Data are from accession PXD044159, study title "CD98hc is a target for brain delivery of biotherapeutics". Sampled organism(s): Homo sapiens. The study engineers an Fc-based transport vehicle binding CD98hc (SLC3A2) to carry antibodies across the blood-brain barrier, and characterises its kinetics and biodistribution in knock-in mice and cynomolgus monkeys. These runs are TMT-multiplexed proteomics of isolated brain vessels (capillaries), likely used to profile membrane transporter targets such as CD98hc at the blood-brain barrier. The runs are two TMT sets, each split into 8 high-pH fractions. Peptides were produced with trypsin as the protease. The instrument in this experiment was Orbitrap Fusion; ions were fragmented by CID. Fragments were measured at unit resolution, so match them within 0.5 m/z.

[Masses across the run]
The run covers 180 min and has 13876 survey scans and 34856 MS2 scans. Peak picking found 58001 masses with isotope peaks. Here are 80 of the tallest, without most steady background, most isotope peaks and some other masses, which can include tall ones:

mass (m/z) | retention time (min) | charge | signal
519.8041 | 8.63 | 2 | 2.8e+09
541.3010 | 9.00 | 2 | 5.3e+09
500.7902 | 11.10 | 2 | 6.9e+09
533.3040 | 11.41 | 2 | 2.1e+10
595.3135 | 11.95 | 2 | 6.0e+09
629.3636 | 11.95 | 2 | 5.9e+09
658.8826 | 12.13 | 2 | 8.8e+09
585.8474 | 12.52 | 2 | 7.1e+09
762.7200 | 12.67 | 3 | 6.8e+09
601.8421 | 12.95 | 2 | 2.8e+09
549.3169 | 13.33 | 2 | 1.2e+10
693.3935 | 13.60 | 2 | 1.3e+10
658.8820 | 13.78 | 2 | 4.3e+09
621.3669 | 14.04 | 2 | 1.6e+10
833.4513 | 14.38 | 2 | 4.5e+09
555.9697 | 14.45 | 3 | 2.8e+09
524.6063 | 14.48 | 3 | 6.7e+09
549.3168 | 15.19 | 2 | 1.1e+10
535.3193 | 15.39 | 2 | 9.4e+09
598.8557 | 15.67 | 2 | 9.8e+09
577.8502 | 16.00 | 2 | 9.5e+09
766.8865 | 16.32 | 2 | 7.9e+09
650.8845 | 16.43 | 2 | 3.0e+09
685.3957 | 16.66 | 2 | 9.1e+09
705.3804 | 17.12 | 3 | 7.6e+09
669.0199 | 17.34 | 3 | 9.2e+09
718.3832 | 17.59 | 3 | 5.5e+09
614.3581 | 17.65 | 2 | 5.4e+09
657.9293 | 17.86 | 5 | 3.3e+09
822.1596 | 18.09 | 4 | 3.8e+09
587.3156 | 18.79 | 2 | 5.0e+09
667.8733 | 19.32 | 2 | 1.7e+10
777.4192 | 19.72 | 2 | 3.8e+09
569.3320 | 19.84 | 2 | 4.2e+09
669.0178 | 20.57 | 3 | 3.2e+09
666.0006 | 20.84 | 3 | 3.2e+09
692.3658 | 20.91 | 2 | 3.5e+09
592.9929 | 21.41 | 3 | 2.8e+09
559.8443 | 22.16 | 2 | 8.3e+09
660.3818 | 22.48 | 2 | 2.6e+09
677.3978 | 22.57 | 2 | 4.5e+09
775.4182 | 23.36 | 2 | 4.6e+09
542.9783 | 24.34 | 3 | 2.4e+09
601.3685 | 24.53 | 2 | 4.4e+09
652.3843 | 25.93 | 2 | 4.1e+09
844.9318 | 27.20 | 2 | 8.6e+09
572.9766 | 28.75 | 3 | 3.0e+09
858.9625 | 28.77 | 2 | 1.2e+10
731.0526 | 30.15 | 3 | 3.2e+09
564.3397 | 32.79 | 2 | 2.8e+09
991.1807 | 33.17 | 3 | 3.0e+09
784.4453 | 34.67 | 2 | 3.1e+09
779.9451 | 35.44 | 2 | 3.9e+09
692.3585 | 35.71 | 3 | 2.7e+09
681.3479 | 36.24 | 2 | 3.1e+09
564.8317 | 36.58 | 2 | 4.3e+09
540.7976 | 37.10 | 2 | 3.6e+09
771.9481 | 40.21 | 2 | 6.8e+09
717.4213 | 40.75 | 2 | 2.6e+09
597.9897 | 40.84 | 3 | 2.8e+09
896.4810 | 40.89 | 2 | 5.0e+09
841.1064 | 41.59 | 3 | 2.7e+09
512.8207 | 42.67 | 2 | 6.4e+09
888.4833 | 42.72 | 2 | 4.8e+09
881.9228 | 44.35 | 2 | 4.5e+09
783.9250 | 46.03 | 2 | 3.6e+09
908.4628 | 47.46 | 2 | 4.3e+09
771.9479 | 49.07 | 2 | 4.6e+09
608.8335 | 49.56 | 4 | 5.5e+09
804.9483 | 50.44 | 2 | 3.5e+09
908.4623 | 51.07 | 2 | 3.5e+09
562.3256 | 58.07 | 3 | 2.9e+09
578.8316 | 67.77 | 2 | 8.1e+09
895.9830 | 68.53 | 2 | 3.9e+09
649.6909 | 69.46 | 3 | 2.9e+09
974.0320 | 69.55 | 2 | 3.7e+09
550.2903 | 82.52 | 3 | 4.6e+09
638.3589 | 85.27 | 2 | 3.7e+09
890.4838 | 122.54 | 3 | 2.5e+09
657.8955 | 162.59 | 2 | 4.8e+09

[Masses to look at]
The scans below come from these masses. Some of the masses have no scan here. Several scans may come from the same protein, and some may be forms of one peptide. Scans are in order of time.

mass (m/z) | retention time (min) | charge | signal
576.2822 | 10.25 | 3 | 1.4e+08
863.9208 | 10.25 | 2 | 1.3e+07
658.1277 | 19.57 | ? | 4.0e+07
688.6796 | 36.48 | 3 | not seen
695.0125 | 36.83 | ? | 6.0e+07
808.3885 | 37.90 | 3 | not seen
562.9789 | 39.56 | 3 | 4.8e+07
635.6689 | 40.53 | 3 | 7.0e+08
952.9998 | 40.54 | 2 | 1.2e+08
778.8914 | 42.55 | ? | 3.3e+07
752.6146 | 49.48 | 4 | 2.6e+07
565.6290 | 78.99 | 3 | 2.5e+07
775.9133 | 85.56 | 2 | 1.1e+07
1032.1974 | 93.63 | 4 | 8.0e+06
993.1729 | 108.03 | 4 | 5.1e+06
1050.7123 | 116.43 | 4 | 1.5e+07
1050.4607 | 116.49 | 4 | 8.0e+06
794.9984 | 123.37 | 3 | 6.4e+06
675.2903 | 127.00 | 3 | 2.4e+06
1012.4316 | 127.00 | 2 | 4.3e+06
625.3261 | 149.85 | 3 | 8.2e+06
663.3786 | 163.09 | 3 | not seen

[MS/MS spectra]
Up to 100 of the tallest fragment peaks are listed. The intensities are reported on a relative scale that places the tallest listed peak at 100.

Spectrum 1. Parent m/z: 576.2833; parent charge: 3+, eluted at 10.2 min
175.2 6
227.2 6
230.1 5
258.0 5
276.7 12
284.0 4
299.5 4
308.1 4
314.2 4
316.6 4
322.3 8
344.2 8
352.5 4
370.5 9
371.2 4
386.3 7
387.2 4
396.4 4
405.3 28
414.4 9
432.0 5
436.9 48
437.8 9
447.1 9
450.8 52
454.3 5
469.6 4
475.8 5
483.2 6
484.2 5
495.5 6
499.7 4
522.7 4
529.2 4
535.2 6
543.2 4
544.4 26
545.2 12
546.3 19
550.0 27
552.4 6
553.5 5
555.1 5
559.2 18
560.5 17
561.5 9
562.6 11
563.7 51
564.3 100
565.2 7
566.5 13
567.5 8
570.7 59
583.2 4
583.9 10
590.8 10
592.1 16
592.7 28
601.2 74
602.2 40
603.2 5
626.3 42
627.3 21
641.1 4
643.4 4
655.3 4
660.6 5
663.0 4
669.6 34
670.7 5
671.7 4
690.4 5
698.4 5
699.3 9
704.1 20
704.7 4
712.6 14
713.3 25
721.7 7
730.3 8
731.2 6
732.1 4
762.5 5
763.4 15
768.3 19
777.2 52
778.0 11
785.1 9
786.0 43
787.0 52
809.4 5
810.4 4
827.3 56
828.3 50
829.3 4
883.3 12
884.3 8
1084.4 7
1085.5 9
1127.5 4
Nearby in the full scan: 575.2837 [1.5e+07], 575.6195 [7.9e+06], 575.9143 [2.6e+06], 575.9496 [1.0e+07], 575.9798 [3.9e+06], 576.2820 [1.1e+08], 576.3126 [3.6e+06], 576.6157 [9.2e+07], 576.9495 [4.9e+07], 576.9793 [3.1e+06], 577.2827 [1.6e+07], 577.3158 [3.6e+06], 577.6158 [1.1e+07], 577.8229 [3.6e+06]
Peptide candidates: {"[TMT6plex]-RPC[Carbamidomethyl]PC[Carbamidomethyl]PEGPGSQR": "99%"}
Protein: Laminin subunit beta-2 (LAMB2, P55268)
Fragment assignments:
mz,ion
175.2,y1
322.3,b3(2+)
386.3,b1
405.3,y8-H2O(2+)
414.4,y8(2+)
447.1,y4
450.8,b5(2+)
483.2,b2
544.4,y5
545.2,y5 M+1
563.7,b7(2+)
592.7,b8(2+)
601.2,y6
626.3,b3-NH3
627.3,b3-NH3 M+1
643.4,b3
669.6,b10(2+)
713.3,b11(2+) or y7-NH3
730.3,y7
777.2,b12(2+)
827.3,y8
883.3,b5-NH3
884.3,b5-NH3 M+1
1084.4,y10

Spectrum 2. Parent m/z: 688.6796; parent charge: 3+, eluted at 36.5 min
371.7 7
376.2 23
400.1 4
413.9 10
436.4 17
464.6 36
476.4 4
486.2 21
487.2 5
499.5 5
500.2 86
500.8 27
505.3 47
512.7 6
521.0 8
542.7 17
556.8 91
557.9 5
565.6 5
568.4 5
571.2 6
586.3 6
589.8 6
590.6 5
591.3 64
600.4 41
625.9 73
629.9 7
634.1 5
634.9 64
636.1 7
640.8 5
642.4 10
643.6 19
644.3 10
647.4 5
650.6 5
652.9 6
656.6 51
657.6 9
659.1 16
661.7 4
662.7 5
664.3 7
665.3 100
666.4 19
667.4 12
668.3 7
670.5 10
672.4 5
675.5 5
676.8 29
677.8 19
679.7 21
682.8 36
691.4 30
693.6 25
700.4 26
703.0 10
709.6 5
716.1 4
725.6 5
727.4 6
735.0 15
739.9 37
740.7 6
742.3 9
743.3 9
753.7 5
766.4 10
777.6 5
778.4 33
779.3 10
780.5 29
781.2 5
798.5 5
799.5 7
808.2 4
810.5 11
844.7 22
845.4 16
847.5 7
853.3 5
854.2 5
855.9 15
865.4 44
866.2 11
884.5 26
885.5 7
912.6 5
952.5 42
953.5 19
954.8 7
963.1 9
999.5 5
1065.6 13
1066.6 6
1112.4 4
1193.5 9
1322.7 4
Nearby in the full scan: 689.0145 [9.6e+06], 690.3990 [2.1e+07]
Peptide candidates: {"[TMT6plex]-QC[Carbamidomethyl]SHEGALSSLC[Carbamidomethyl]EK[TMT6plex]": "99%"}
Protein: Laminin subunit beta-2 (LAMB2, P55268)
Fragment assignments:
mz,ion
376.2,y1
436.4,b5(2+)
464.6,b6(2+)
500.2,b7(2+) or b2-H2O
505.3,y2
556.8,b8(2+)
591.3,b9-H2O(2+)
600.4,b9(2+)
634.9,b10-H2O(2+)
643.6,b10(2+)
647.4,y3-H2O
661.7,y10(2+)
665.3,y3
666.4,y3 M+1
682.8,parent-H2O(3+)
691.4,b11-H2O(2+)
700.4,b11(2+)
742.3,b4
778.4,y4
779.3,y4 M+1
780.5,b12(2+)
847.5,y5-H2O
853.3,b5-H2O
865.4,y5
866.2,y5 M+1
952.5,y6
953.5,y6 M+1
999.5,b7
1065.6,y7
1066.6,y7 M+1
1193.5,y9
1322.7,y10

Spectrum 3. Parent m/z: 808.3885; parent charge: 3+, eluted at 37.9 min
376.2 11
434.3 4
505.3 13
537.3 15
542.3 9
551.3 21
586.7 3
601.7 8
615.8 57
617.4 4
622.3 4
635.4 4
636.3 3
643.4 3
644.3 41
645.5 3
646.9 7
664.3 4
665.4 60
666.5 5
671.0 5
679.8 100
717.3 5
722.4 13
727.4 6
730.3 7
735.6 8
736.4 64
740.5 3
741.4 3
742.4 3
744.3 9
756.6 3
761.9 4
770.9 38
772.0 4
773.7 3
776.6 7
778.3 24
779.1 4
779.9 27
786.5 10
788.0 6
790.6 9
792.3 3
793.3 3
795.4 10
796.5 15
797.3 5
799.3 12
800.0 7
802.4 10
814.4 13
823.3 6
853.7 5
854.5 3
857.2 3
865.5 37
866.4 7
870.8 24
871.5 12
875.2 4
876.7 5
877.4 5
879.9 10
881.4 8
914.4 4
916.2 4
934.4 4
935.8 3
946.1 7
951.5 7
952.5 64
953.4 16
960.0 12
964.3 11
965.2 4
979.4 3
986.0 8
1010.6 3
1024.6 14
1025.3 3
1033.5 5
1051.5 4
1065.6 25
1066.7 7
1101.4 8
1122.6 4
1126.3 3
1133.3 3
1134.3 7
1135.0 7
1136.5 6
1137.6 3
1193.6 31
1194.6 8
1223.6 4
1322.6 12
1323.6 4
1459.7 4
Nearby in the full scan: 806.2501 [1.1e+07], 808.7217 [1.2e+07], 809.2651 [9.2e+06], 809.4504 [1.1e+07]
Compared with scan 2, this peptide measures about 359.13 Da heavier. Recurring here: scan 2's y2, y3, y4, y5, y6, y7, y9 and y10. Shifted by that mass, divided by the ion's charge: that scan's b4 to 1101.4 (b7 here), b5(2+) to 615.8 (b8(2+) here), b6(2+) to 644.3 (b9(2+) here), b8(2+) to 736.4 (b11(2+) here), b9(2+) to 779.9 (b12(2+) here).
Peptide candidates: {"[TMT6plex]-QAC[Carbamidomethyl]QC[Carbamidomethyl]SHEGALSSLC[Carbamidomethyl]EK[TMT6plex]": "99%"}
Protein: Laminin subunit beta-2 (LAMB2, P55268)
Fragment assignments:
mz,ion
376.2,y1
505.3,y2
551.3,b7(2+)
615.8,b8(2+)
644.3,b9(2+)
665.4,y3
666.5,y3 M+1
679.8,b10(2+)
717.3,b4
730.3,y11(2+)
736.4,b11(2+)
770.9,b12-H2O(2+)
778.3,y4
779.1,y4 M+1
779.9,b12(2+)
802.4,parent-H2O(3+)
814.4,b13-H2O(2+)
823.3,b13(2+)
865.5,y5
866.4,y5 M+1
870.8,b14-H2O(2+)
877.4,b5
879.9,b14(2+)
934.4,y6-H2O
952.5,y6
953.4,y6 M+1
960.0,b15(2+)
964.3,b6
965.2,b6 M+1
1024.6,b16(2+) or y16-H2O(2+)
1033.5,y16(2+)
1065.6,y7
1066.7,y7 M+1
1101.4,b7
1136.5,y8
1137.6,y8 M+1
1193.6,y9
1194.6,y9 M+1
1322.6,y10
1323.6,y10 M+1
1459.7,y11

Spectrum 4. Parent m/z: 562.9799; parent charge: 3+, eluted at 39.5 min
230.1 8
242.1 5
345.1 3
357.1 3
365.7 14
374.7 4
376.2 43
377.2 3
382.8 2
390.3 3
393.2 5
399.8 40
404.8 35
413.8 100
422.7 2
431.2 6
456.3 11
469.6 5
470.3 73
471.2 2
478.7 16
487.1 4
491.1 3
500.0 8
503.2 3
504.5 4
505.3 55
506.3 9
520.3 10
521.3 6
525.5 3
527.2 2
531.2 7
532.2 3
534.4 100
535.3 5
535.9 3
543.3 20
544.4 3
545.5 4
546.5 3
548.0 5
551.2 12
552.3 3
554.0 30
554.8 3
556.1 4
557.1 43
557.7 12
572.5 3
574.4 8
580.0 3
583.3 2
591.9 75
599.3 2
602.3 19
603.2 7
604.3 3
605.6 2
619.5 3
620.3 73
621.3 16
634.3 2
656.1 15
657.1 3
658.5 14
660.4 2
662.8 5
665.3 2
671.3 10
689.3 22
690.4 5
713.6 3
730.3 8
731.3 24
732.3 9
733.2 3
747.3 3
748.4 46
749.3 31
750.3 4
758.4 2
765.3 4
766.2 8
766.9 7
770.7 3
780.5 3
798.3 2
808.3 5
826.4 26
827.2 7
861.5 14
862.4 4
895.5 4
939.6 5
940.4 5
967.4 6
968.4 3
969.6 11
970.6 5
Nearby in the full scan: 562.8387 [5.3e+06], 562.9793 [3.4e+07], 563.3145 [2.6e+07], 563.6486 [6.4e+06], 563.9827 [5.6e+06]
Peptide candidates: {"[TMT6plex]-C[Carbamidomethyl]IVSHLQDEK[TMT6plex]": "99%"}
Protein: Laminin subunit beta-2 (LAMB2, P55268)
Fragment assignments:
mz,ion
376.2,y1
377.2,y1 M+1
404.8,b5-H2O(2+)
413.8,b5(2+)
431.2,y5(2+)
470.3,b6(2+)
503.2,b2
505.3,y2
506.3,y2 M+1
534.4,b7(2+)
543.3,y7(2+)
557.1,parent-H2O(3+)
574.4,a3
591.9,b8(2+)
602.3,b3
620.3,y3
621.3,y3 M+1
671.3,b4-H2O
689.3,b4
690.4,b4 M+1
730.3,y4-H2O
731.3,y4-NH3
732.3,y4-NH3 M+1
748.4,y4
826.4,b5
827.2,b5 M+1
861.5,y5
862.4,y5 M+1
939.6,b6

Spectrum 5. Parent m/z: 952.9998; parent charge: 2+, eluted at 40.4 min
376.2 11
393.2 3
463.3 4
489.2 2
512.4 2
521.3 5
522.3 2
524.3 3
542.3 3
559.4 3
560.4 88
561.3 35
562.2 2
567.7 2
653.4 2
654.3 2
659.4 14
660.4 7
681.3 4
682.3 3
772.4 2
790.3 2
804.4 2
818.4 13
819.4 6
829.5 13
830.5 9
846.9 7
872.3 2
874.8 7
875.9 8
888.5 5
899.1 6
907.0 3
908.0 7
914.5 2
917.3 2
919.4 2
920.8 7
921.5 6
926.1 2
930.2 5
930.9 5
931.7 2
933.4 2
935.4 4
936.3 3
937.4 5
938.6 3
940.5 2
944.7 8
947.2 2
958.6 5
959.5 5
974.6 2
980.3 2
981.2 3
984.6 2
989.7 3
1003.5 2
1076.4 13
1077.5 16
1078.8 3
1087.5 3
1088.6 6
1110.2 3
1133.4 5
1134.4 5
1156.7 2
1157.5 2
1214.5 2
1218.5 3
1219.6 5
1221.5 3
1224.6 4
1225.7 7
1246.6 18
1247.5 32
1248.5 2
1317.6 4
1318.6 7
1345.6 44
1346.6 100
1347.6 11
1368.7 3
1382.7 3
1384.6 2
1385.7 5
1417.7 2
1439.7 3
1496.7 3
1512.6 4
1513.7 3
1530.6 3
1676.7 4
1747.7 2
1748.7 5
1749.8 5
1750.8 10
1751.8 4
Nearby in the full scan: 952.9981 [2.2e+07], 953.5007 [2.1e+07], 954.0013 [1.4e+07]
Peptide candidates: {"[TMT6plex]-YQC[Carbamidomethyl]HEEGLVPSK[TMT6plex]": "99%"}
Protein: Laminin subunit beta-2 (LAMB2, P55268)
Fragment assignments:
mz,ion
376.2,y1
393.2,b1
463.3,y2
521.3,b2
522.3,b2 M+1
542.3,y3-H2O
560.4,y3
561.3,y3 M+1
659.4,y4
660.4,y4 M+1
681.3,b3
772.4,y5
790.3,a4
818.4,b4
819.4,b4 M+1
829.5,y6
830.5,y6 M+1
919.4,a5
940.5,y7-H2O
958.6,y7
1076.4,b6
1087.5,y8
1133.4,b7
1218.5,a8
1224.6,y9
1246.6,b8
1317.6,a9
1345.6,b9

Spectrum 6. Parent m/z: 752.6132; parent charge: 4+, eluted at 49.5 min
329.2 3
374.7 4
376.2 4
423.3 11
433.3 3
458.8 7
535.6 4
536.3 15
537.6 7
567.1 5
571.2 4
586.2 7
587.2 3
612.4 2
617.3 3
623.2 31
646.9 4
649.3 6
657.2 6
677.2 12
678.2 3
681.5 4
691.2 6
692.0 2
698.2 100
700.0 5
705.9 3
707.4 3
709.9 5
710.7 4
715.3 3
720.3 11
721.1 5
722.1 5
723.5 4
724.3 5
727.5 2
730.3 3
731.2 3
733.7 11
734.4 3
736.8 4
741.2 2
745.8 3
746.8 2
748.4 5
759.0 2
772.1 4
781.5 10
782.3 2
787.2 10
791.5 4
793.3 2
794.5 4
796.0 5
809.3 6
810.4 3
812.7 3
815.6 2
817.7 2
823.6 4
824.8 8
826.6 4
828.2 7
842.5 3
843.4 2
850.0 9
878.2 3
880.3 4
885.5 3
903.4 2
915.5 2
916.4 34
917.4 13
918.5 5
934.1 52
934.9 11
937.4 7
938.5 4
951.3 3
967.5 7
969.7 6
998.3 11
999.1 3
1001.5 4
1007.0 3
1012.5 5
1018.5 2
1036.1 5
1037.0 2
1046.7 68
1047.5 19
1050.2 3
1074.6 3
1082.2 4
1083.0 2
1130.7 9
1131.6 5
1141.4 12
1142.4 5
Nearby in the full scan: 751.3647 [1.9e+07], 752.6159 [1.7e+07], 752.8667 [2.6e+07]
Peptide candidates: {"[TMT6plex]-ASEC[Carbamidomethyl]APAPGAPAHAEGMVHGAC[Carbamidomethyl]IC[Carbamidomethyl]K[TMT6plex]": "99%"}
Protein: Laminin subunit beta-2 (LAMB2, P55268)
Fragment assignments:
mz,ion
376.2,y1
423.3,b6(2+)
536.3,y2
623.2,y15(3+)
677.2,b4
678.2,b4 M+1
698.2,y18(3+)
720.3,a5
730.3,b5-H2O
733.7,b21(3+)
781.5,y12(2+)
787.2,b22(3+)
809.3,y4
810.4,y4 M+1
850.0,y13(2+)
916.4,b7
917.4,b7 M+1
934.1,y15(2+)
937.4,y6
938.5,y6 M+1
998.3,y17(2+)
1046.7,y18(2+)
1074.6,y7
1130.7,y20(2+)
1141.4,b10
1142.4,b10 M+1

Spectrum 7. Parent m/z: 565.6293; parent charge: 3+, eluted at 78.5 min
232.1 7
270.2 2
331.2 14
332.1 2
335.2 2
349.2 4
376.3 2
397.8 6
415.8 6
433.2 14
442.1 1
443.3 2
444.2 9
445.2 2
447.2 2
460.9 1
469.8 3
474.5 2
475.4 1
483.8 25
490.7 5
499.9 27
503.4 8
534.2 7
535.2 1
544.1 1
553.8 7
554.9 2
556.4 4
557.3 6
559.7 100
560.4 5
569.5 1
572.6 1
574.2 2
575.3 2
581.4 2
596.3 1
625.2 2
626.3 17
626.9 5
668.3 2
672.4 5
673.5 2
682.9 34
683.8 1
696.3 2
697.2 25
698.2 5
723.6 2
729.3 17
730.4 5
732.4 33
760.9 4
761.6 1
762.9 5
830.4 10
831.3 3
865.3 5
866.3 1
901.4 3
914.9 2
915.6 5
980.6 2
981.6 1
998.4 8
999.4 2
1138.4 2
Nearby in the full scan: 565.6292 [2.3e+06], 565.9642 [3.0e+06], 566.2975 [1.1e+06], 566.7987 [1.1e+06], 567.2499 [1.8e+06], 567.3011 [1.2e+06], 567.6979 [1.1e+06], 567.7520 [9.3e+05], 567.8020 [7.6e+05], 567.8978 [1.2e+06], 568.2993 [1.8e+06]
Peptide candidates: {"[TMT6plex]-GSC[Carbamidomethyl]YPATGDLLVGR": "99%"}
Protein: Laminin subunit beta-2 (LAMB2, P55268)
Fragment assignments:
mz,ion
232.1,y2
331.2,y3
415.8,y8(2+)
433.2,b6(2+)
444.2,y4
445.2,y4 M+1
483.8,b7(2+)
490.7,y10-H2O(2+)
499.9,y10(2+)
503.4,b8-H2O(2+)
534.2,b3
535.2,b3 M+1
557.3,y5
559.7,parent-H2O(3+)
626.3,b10(2+)
672.4,y6
673.5,y6 M+1
682.9,b11(2+)
697.2,b4
698.2,b4 M+1
729.3,y7
730.4,y7 M+1
732.4,b12(2+)
760.9,b13(2+)
830.4,y8
831.3,y8 M+1
865.3,b6
866.3,b6 M+1
901.4,y9
998.4,y10
999.4,y10 M+1

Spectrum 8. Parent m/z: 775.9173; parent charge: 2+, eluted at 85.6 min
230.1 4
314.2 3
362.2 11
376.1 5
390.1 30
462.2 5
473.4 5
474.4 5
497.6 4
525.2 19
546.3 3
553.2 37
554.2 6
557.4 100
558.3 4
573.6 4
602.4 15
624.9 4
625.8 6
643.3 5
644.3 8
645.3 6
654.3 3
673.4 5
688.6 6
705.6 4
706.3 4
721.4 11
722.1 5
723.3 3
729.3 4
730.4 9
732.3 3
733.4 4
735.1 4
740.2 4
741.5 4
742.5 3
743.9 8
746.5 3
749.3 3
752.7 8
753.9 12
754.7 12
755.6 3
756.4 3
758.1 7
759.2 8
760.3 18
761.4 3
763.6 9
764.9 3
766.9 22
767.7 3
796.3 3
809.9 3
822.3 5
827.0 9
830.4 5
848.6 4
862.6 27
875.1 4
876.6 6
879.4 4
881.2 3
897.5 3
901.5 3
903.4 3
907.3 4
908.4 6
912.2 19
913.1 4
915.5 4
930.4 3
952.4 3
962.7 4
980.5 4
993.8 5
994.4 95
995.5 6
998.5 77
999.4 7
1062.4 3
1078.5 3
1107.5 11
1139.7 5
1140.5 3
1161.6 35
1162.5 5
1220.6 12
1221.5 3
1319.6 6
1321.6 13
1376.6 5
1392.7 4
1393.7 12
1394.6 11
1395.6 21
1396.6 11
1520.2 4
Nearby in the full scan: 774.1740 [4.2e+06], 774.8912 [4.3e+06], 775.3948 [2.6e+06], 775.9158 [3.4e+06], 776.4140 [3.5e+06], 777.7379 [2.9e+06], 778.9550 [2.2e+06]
Compared with scan 7, the neutral mass is about 144.05 Da lighter. Recurring here: that scan's y5, y7, y8, y9 and y10. Shifted by that mass: that scan's b3 to 390.1 (b1 here), b4 to 553.2 (b2 here), b6 to 721.4 (b4 here).
Peptide candidates: {"[TMT6plex]-C[Carbamidomethyl]YPATGDLLVGR": "99%"}
Protein: Laminin subunit beta-2 (LAMB2, P55268)
Fragment assignments:
mz,ion
314.2,y3-NH3
362.2,a1
390.1,b1
525.2,a2
553.2,b2
554.2,b2 M+1
557.4,y5
558.3,y5 M+1
654.3,y6-H2O
721.4,b4
729.3,y7
766.9,parent-H2O(2+)
822.3,b5
830.4,y8
879.4,b6
901.5,y9
980.5,y10-H2O
994.4,b7
995.5,b7 M+1
998.5,y10
999.4,y10 M+1
1107.5,b8
1161.6,y11
1162.5,y11 M+1
1220.6,b9
1221.5,b9 M+1
1319.6,b10
1376.6,b11

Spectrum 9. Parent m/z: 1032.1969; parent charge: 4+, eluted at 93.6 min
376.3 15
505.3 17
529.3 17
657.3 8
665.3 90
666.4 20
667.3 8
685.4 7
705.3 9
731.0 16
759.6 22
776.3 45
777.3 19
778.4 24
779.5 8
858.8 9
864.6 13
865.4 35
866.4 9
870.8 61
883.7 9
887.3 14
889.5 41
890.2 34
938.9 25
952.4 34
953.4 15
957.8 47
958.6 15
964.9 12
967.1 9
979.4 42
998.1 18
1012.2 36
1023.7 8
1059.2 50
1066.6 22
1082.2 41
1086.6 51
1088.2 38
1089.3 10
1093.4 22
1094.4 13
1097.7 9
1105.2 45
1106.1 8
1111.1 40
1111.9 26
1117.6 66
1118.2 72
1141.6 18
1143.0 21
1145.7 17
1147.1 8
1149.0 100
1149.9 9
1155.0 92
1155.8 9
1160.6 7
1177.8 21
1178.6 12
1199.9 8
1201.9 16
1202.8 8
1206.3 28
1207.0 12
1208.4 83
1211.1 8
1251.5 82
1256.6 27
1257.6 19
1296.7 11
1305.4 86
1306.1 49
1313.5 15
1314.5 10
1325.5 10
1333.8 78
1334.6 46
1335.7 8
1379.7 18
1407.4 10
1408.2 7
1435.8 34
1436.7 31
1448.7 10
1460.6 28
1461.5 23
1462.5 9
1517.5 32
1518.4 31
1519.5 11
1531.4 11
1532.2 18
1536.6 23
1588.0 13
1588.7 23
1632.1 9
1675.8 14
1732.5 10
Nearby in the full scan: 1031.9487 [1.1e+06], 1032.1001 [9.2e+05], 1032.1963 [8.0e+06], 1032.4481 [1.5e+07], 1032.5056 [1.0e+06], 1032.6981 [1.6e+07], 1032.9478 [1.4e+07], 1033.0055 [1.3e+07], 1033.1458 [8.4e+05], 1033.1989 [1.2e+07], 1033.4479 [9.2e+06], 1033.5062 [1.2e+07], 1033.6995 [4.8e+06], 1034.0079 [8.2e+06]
Compared with scan 3, the neutral mass is about 1702.61 Da heavier. The peaks in common include scan 3's y1, y2, y3, y4, y5 and y6. Shifted by that mass, divided by the ion's charge: scan 3's b10(2+) to 1531.4 (b27(2+) here), b11(2+) to 1588.0 (b28(2+) here).
Peptide candidates: {"RC[Carbamidomethyl]DLC[Carbamidomethyl]APGYYGFGPTGC[Carbamidomethyl]QAC[Carbamidomethyl]QC[Carbamidomethyl]SHEGALSSLC[Carbamidomethyl]EK[TMT6plex]": "99%"}
Protein: Laminin subunit beta-2 (LAMB2, P55268)
Fragment assignments:
mz,ion
376.3,y1
505.3,y2
657.3,b11(2+)
665.3,y3
666.4,y3 M+1
705.3,b5
731.0,b12(2+)
759.6,b13(2+)
776.3,b6
777.3,b6 M+1
778.4,y4
779.5,y4 M+1
865.4,y5
866.4,y5 M+1
870.8,y21(3+)
889.5,y22(3+)
952.4,y6
953.4,y6 M+1
957.8,y24(3+) or b17-H2O(2+)
967.1,b17(2+)
998.1,y15(2+)
1066.6,b19(2+)
1093.4,b9
1094.4,b9 M+1
1097.7,y17(2+)
1117.6,y28(3+)
1177.8,y18(2+)
1206.3,y19(2+)
1256.6,b10 or y20(2+)
1305.4,y21(2+)
1313.5,b11
1314.5,b11 M+1
1333.8,y22(2+)
1407.4,y23(2+)
1435.8,y24(2+)
1460.6,b12
1461.5,b12 M+1
1517.5,b13 or y25(2+)
1531.4,b27(2+)
1588.0,b28(2+)
1675.8,y28(2+)

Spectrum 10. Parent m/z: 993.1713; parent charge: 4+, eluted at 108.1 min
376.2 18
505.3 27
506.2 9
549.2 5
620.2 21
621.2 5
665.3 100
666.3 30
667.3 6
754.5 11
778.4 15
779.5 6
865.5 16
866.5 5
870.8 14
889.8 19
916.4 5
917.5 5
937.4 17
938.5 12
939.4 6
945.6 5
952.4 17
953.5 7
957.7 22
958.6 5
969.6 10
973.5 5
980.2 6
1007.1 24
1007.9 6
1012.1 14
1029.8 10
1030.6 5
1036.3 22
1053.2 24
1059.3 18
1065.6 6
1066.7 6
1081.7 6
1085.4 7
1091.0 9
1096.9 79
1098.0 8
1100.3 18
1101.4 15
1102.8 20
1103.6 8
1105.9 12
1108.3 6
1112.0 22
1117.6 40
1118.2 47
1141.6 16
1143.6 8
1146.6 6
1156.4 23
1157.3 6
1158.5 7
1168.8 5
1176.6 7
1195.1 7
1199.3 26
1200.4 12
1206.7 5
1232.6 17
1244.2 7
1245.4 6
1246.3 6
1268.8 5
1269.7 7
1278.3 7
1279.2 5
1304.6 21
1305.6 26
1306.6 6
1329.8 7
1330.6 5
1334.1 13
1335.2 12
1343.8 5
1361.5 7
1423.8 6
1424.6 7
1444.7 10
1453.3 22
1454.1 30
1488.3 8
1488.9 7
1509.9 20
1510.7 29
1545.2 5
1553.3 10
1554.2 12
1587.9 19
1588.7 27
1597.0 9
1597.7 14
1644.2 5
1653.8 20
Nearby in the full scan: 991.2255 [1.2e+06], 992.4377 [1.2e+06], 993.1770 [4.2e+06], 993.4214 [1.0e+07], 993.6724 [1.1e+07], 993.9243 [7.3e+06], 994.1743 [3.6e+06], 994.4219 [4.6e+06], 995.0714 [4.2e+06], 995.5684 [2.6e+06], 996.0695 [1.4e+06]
Compared with scan 9, the neutral mass is about 156.10 Da lighter. Shared peaks include scan 9's y1, y2, y3, y4, y5, y6 and y28(3+). Moved by the same mass, divided by the ion's charge: that scan's b5 to 549.2 (b4 here), b6 to 620.2 (b5 here), b9 to 937.4 (b8 here), b12 to 1304.6 (b11 here), b27(2+) to 1453.3 (b26(2+) here).
Peptide candidates: {"C[Carbamidomethyl]DLC[Carbamidomethyl]APGYYGFGPTGC[Carbamidomethyl]QAC[Carbamidomethyl]QC[Carbamidomethyl]SHEGALSSLC[Carbamidomethyl]EK[TMT6plex]": "99%"}
Protein: Laminin subunit beta-2 (LAMB2, P55268)
Fragment assignments:
mz,ion
376.2,y1
505.3,y2
506.2,y2 M+1
549.2,b4
620.2,b5
621.2,b5 M+1
665.3,y3
666.3,y3 M+1
778.4,y4
779.5,y4 M+1
865.5,y5
866.5,y5 M+1
937.4,b8
938.5,b8 M+1
952.4,y6
953.5,y6 M+1
957.7,y24(3+)
1012.1,y25(3+)
1065.6,y7
1100.3,b9
1101.4,b9 M+1
1117.6,y28(3+)
1141.6,y29(3+)
1176.6,y9-NH3
1304.6,b11
1361.5,b12
1453.3,b26(2+)
1509.9,b27(2+)
1553.3,b28(2+)
1597.0,b29(2+)

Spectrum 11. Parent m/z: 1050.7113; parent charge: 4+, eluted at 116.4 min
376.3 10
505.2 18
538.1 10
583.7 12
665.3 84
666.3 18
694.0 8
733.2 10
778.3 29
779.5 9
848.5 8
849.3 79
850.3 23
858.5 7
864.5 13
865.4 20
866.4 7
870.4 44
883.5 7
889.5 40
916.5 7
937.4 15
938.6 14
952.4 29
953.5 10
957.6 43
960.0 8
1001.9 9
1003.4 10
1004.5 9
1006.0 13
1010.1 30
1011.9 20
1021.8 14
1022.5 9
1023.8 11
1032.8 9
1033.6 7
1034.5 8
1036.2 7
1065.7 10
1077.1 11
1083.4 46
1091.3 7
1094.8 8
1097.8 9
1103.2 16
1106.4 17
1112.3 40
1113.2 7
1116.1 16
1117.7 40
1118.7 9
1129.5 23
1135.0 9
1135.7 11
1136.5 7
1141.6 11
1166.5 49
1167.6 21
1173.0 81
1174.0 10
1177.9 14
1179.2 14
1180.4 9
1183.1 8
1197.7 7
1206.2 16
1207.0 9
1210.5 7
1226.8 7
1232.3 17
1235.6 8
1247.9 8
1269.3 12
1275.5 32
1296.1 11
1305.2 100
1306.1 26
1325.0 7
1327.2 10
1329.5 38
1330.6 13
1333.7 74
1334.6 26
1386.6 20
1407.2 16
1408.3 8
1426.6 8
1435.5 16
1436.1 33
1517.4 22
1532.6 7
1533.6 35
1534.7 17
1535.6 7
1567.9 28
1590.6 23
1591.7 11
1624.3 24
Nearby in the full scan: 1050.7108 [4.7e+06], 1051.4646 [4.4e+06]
Peptide candidates: {"[TMT6plex]-C[Carbamidomethyl]DLC[Carbamidomethyl]APGYYGFGPTGC[Carbamidomethyl]QAC[Carbamidomethyl]QC[Carbamidomethyl]SHEGALSSLC[Carbamidomethyl]EK[TMT6plex] isolated at M+1": "85%"}
Protein: Laminin subunit beta-2 (LAMB2, P55268)
Fragment assignments:
mz,ion
376.3,y1
505.2,y2
665.3,y3
666.3,y3 M+1
694.0,b10(2+)
778.3,b4 or y4
848.5,y5-NH3
849.3,b5
850.3,b5 M+1
865.4,y5
866.4,y5 M+1
870.4,y21(3+)
889.5,y22(3+)
952.4,y6
953.5,y6 M+1
957.6,y24(3+)
1003.4,b7 or b16(2+)
1103.2,b18(2+)
1117.7,y28(3+)
1166.5,b8
1167.6,b8 M+1
1177.9,y18(2+)
1183.1,b19(2+)
1206.2,y19(2+)
1296.1,y21-H2O(2+)
1305.2,y21(2+)
1327.2,b21(2+)
1329.5,b9
1330.6,b9 M+1
1333.7,y22(2+)
1386.6,b10
1407.2,y23(2+)
1426.6,y24-H2O(2+)
1435.5,y24(2+)
1517.4,y25(2+)
1533.6,b11
1534.7,b11 M+1
1567.9,b26(2+)
1590.6,b12
1591.7,b12 M+1
1624.3,b27(2+)

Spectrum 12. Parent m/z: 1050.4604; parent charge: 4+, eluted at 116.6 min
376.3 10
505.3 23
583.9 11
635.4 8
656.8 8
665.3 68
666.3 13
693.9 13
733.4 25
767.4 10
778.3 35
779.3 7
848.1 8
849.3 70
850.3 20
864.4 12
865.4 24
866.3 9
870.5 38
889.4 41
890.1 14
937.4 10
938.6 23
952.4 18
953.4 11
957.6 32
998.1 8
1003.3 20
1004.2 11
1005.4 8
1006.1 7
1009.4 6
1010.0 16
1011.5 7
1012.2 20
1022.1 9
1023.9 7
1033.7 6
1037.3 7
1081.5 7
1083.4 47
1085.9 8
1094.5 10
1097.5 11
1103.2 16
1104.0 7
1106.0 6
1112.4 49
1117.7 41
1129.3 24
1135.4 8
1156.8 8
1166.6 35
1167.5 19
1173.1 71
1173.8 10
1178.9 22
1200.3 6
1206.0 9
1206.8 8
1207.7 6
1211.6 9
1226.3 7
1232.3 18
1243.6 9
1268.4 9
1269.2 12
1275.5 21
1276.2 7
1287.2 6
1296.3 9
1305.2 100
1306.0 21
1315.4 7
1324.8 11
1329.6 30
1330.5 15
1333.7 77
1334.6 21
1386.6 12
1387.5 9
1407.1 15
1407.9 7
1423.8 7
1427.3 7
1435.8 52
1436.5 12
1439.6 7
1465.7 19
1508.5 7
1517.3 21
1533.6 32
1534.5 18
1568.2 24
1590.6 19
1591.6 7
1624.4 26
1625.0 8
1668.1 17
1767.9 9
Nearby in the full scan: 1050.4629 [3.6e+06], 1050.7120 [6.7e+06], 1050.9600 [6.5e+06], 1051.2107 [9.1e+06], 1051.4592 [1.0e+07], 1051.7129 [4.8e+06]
Relative to scan 10, this peptide measures about 229.16 Da heavier. Shared peaks include that scan's y1, y2, y3, y5, y6, y24(3+) and y28(3+). Moved by the same mass, divided by the ion's charge: that scan's b5 to 849.3, b8 to 1166.6, b9 to 1329.6, b11 to 1533.6, b27(2+) to 1624.4.
Peptide candidates: {"[TMT6plex]-C[Carbamidomethyl]DLC[Carbamidomethyl]APGYYGFGPTGC[Carbamidomethyl]QAC[Carbamidomethyl]QC[Carbamidomethyl]SHEGALSSLC[Carbamidomethyl]EK[TMT6plex]": "99%"}
Protein: Laminin subunit beta-2 (LAMB2, P55268)
Fragment assignments:
mz,ion
376.3,y1
505.3,y2
583.9,b8(2+)
665.3,y3
666.3,y3 M+1
767.4,b11(2+)
778.3,b4 or y4
849.3,b5
850.3,b5 M+1
865.4,y5
866.3,y5 M+1
870.5,y21(3+)
889.4,y22(3+)
938.6,y23(3+)
952.4,y6
953.4,y6 M+1
957.6,y24(3+)
998.1,y15(2+)
1003.3,b16(2+) or b7
1033.7,y16(2+)
1097.5,y17(2+)
1103.2,b18(2+)
1117.7,y28(3+)
1166.6,b8
1167.5,b8 M+1
1206.0,y19(2+)
1305.2,y21(2+)
1329.6,b9
1330.5,b9 M+1
1333.7,y22(2+)
1386.6,b10
1387.5,b10 M+1
1407.1,y23(2+)
1435.8,y24(2+)
1517.3,y25(2+)
1533.6,b11
1534.5,b11 M+1
1624.4,b27(2+)
1668.1,b28(2+)
1767.9,b30(2+)

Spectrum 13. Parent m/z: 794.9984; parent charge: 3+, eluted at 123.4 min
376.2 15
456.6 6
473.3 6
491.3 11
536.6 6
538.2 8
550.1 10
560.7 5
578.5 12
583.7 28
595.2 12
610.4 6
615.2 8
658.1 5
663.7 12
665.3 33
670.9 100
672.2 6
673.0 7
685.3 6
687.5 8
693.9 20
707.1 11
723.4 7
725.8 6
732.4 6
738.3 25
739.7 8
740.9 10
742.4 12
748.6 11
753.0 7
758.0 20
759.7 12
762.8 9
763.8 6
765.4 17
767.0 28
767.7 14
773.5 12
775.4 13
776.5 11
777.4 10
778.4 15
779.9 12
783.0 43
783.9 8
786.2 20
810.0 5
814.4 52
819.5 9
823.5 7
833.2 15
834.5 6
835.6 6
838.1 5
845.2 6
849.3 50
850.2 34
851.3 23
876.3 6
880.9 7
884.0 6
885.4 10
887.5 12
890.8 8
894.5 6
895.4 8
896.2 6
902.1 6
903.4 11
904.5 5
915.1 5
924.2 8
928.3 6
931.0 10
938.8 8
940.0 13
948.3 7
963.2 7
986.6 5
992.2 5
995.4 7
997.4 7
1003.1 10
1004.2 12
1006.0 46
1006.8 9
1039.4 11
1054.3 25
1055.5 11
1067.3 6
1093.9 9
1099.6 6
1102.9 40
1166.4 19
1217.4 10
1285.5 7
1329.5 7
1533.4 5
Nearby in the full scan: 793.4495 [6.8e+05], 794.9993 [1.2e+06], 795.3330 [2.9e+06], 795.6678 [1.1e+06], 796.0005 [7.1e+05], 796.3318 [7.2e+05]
Compared with scan 12, the neutral mass is about 1815.84 Da lighter. Shared peaks include scan 12's b5, b8, b9 and b18(2+).
Peptide candidates: {"[TMT6plex]-C[Carbamidomethyl]DLC[Carbamidomethyl]APGYYGFGPTGC[Carbamidomethyl]QAC[Carbamidomethyl]": "90%"}
Protein: Laminin subunit beta-2 (LAMB2, P55268)
Fragment assignments:
mz,ion
538.2,y4
595.2,y5
665.3,b9(2+)
693.9,b10(2+)
778.4,b4
833.2,y8-NH3
849.3,b5
850.2,y8
851.3,y8 M+1
895.4,b14(2+)
928.3,b6-H2O
997.4,y9
1054.3,y10
1093.9,b18-H2O(2+)
1102.9,b18(2+)
1166.4,b8
1217.4,y11
1329.5,b9

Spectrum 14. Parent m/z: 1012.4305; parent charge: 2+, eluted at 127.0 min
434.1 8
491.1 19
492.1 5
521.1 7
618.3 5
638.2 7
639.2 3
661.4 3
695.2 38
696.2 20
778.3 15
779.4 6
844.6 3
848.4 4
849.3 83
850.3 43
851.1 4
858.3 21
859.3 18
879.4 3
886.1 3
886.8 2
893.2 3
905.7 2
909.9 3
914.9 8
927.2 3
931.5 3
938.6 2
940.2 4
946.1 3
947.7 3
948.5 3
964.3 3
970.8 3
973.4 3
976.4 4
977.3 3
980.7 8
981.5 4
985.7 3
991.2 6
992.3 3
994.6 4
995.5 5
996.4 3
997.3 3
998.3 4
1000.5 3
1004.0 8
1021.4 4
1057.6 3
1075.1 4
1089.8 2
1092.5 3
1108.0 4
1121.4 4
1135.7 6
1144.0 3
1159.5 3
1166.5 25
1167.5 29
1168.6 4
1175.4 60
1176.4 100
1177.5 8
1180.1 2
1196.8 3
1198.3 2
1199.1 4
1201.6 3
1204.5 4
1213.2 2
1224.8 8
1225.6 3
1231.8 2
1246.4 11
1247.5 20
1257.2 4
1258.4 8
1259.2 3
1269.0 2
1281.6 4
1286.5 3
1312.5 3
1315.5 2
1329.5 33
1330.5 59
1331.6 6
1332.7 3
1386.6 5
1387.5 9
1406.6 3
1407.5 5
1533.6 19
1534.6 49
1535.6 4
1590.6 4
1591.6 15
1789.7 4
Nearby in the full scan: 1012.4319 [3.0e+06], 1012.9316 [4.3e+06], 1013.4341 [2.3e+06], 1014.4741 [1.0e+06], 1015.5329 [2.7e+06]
Compared with scan 13, this peptide measures about 359.13 Da lighter. Shared peaks include that scan's b4, b5, b8 and b9. Moved by the same mass: that scan's y8 to 491.1 (y5 here), y9 to 638.2 (y6 here), y10 to 695.2 (y7 here), y11 to 858.3 (y8 here).
Peptide candidates: {"[TMT6plex]-C[Carbamidomethyl]DLC[Carbamidomethyl]APGYYGFGPTGC[Carbamidomethyl]": "99%"}
Protein: Laminin subunit beta-2 (LAMB2, P55268)
Fragment assignments:
mz,ion
434.1,y4
491.1,y5
492.1,y5 M+1
618.3,b3
638.2,y6
639.2,y6 M+1
695.2,y7
696.2,y7 M+1
778.3,b4
779.4,b4 M+1
849.3,b5
850.3,b5 M+1
858.3,y8
1021.4,y9
1166.5,b8
1175.4,y11
1246.4,y12
1329.5,b9
1386.6,b10
1533.6,b11
1590.6,b12

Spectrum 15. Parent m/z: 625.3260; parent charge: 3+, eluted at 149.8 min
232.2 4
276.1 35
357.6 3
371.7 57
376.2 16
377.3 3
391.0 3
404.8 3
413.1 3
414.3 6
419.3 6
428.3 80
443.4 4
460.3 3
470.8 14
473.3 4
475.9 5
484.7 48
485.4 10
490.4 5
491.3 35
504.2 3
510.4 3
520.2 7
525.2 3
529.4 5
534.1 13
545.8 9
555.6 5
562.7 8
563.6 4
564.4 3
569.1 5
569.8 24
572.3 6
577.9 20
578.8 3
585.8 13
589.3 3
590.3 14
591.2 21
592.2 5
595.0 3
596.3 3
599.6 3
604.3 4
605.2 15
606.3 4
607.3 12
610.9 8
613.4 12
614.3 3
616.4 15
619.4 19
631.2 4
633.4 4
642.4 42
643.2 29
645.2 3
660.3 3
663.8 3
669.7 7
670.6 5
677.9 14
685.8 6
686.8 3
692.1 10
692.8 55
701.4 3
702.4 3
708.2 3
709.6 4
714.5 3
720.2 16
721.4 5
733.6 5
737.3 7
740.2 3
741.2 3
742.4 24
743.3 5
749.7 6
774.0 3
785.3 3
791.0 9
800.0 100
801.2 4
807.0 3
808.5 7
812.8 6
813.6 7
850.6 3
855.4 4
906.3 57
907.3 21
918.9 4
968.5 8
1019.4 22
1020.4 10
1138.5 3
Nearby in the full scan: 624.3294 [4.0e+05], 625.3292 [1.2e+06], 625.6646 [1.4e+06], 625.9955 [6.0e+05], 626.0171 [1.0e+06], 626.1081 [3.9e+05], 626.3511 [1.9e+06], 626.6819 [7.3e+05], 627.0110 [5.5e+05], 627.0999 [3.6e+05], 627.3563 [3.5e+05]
Peptide candidates: {"[TMT6plex]-FLDHLIWEAEDTR": "99%"}
Protein: Laminin subunit beta-2 (LAMB2, P55268)
Fragment assignments:
mz,ion
276.1,y2
371.7,b4(2+)
428.3,b5(2+)
484.7,b6(2+)
520.2,y4
577.9,b7(2+)
591.2,y5
592.2,y5 M+1
605.2,b3
606.3,b3 M+1
619.4,parent-H2O(3+)
642.4,b8(2+)
677.9,b9(2+)
692.8,y11(2+)
720.2,y6
721.4,y6 M+1
742.4,b4 or b10(2+)
791.0,b11-H2O(2+)
800.0,b11(2+)
855.4,b5
906.3,y7
907.3,y7 M+1
968.5,b6
1019.4,y8
1020.4,y8 M+1

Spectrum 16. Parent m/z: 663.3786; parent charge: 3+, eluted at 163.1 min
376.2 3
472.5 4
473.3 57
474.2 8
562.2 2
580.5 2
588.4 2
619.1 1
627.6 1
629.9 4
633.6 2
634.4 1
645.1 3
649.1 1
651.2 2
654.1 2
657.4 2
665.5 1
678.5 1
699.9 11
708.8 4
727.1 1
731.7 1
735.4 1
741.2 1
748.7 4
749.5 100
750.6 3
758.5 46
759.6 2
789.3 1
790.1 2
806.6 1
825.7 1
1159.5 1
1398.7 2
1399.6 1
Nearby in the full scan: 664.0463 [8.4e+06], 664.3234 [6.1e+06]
Peptide candidates: {"LQEGQTLEFLVASVPK[TMT6plex]": "85%"}
Protein: Laminin subunit beta-2 (LAMB2, P55268)
Fragment assignments:
mz,ion
376.2,y1
473.3,y2
474.2,y2 M+1
629.9,b11(2+)
699.9,b13-H2O(2+)
708.8,b13(2+)
749.5,b14-H2O(2+)
758.5,b14(2+)
1159.5,b10
1398.7,b13-H2O
1399.6,b13-H2O M+1

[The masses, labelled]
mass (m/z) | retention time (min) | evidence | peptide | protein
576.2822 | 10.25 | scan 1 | [TMT6plex]-RPC[Carbamidomethyl]PC[Carbamidomethyl]PEGPGSQR | LAMB2
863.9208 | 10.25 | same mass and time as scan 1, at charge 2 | [TMT6plex]-RPC[Carbamidomethyl]PC[Carbamidomethyl]PEGPGSQR | LAMB2
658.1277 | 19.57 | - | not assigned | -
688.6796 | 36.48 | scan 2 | [TMT6plex]-QC[Carbamidomethyl]SHEGALSSLC[Carbamidomethyl]EK[TMT6plex] | LAMB2
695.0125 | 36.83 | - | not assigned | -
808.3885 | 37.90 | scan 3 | [TMT6plex]-QAC[Carbamidomethyl]QC[Carbamidomethyl]SHEGALSSLC[Carbamidomethyl]EK[TMT6plex] | LAMB2
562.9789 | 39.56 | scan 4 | [TMT6plex]-C[Carbamidomethyl]IVSHLQDEK[TMT6plex] | LAMB2
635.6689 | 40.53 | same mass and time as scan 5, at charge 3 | [TMT6plex]-YQC[Carbamidomethyl]HEEGLVPSK[TMT6plex] | LAMB2
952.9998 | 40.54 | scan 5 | [TMT6plex]-YQC[Carbamidomethyl]HEEGLVPSK[TMT6plex] | LAMB2
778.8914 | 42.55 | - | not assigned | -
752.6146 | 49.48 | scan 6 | [TMT6plex]-ASEC[Carbamidomethyl]APAPGAPAHAEGMVHGAC[Carbamidomethyl]IC[Carbamidomethyl]K[TMT6plex] | LAMB2
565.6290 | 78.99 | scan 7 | [TMT6plex]-GSC[Carbamidomethyl]YPATGDLLVGR | LAMB2
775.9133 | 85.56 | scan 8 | [TMT6plex]-C[Carbamidomethyl]YPATGDLLVGR | LAMB2
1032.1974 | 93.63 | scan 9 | RC[Carbamidomethyl]DLC[Carbamidomethyl]APGYYGFGPTGC[Carbamidomethyl]QAC[Carbamidomethyl]QC[Carbamidomethyl]SHEGALSSLC[Carbamidomethyl]EK[TMT6plex] | LAMB2
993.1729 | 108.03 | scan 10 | C[Carbamidomethyl]DLC[Carbamidomethyl]APGYYGFGPTGC[Carbamidomethyl]QAC[Carbamidomethyl]QC[Carbamidomethyl]SHEGALSSLC[Carbamidomethyl]EK[TMT6plex] | LAMB2
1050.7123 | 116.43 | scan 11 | [TMT6plex]-C[Carbamidomethyl]DLC[Carbamidomethyl]APGYYGFGPTGC[Carbamidomethyl]QAC[Carbamidomethyl]QC[Carbamidomethyl]SHEGALSSLC[Carbamidomethyl]EK[TMT6plex] isolated at M+1 | LAMB2
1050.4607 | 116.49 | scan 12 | [TMT6plex]-C[Carbamidomethyl]DLC[Carbamidomethyl]APGYYGFGPTGC[Carbamidomethyl]QAC[Carbamidomethyl]QC[Carbamidomethyl]SHEGALSSLC[Carbamidomethyl]EK[TMT6plex] | LAMB2
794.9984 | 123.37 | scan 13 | [TMT6plex]-C[Carbamidomethyl]DLC[Carbamidomethyl]APGYYGFGPTGC[Carbamidomethyl]QAC[Carbamidomethyl] | LAMB2
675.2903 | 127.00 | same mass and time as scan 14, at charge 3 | [TMT6plex]-C[Carbamidomethyl]DLC[Carbamidomethyl]APGYYGFGPTGC[Carbamidomethyl] | LAMB2
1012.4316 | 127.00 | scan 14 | [TMT6plex]-C[Carbamidomethyl]DLC[Carbamidomethyl]APGYYGFGPTGC[Carbamidomethyl] | LAMB2
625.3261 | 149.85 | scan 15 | [TMT6plex]-FLDHLIWEAEDTR | LAMB2
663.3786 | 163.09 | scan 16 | LQEGQTLEFLVASVPK[TMT6plex] | LAMB2

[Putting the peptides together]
- Scans 1, 2, 3, 4, 5, 6, 7, 8, 9, 10, 11, 12, 13, 14, 15 and 16: 14 peptides of Laminin subunit beta-2 (LAMB2, P55268). These scans cover residues 45-58, 77-86, 289-313, 563-575, 602-617, 747-758, 812-845 and 925-937 of its 1798 residues.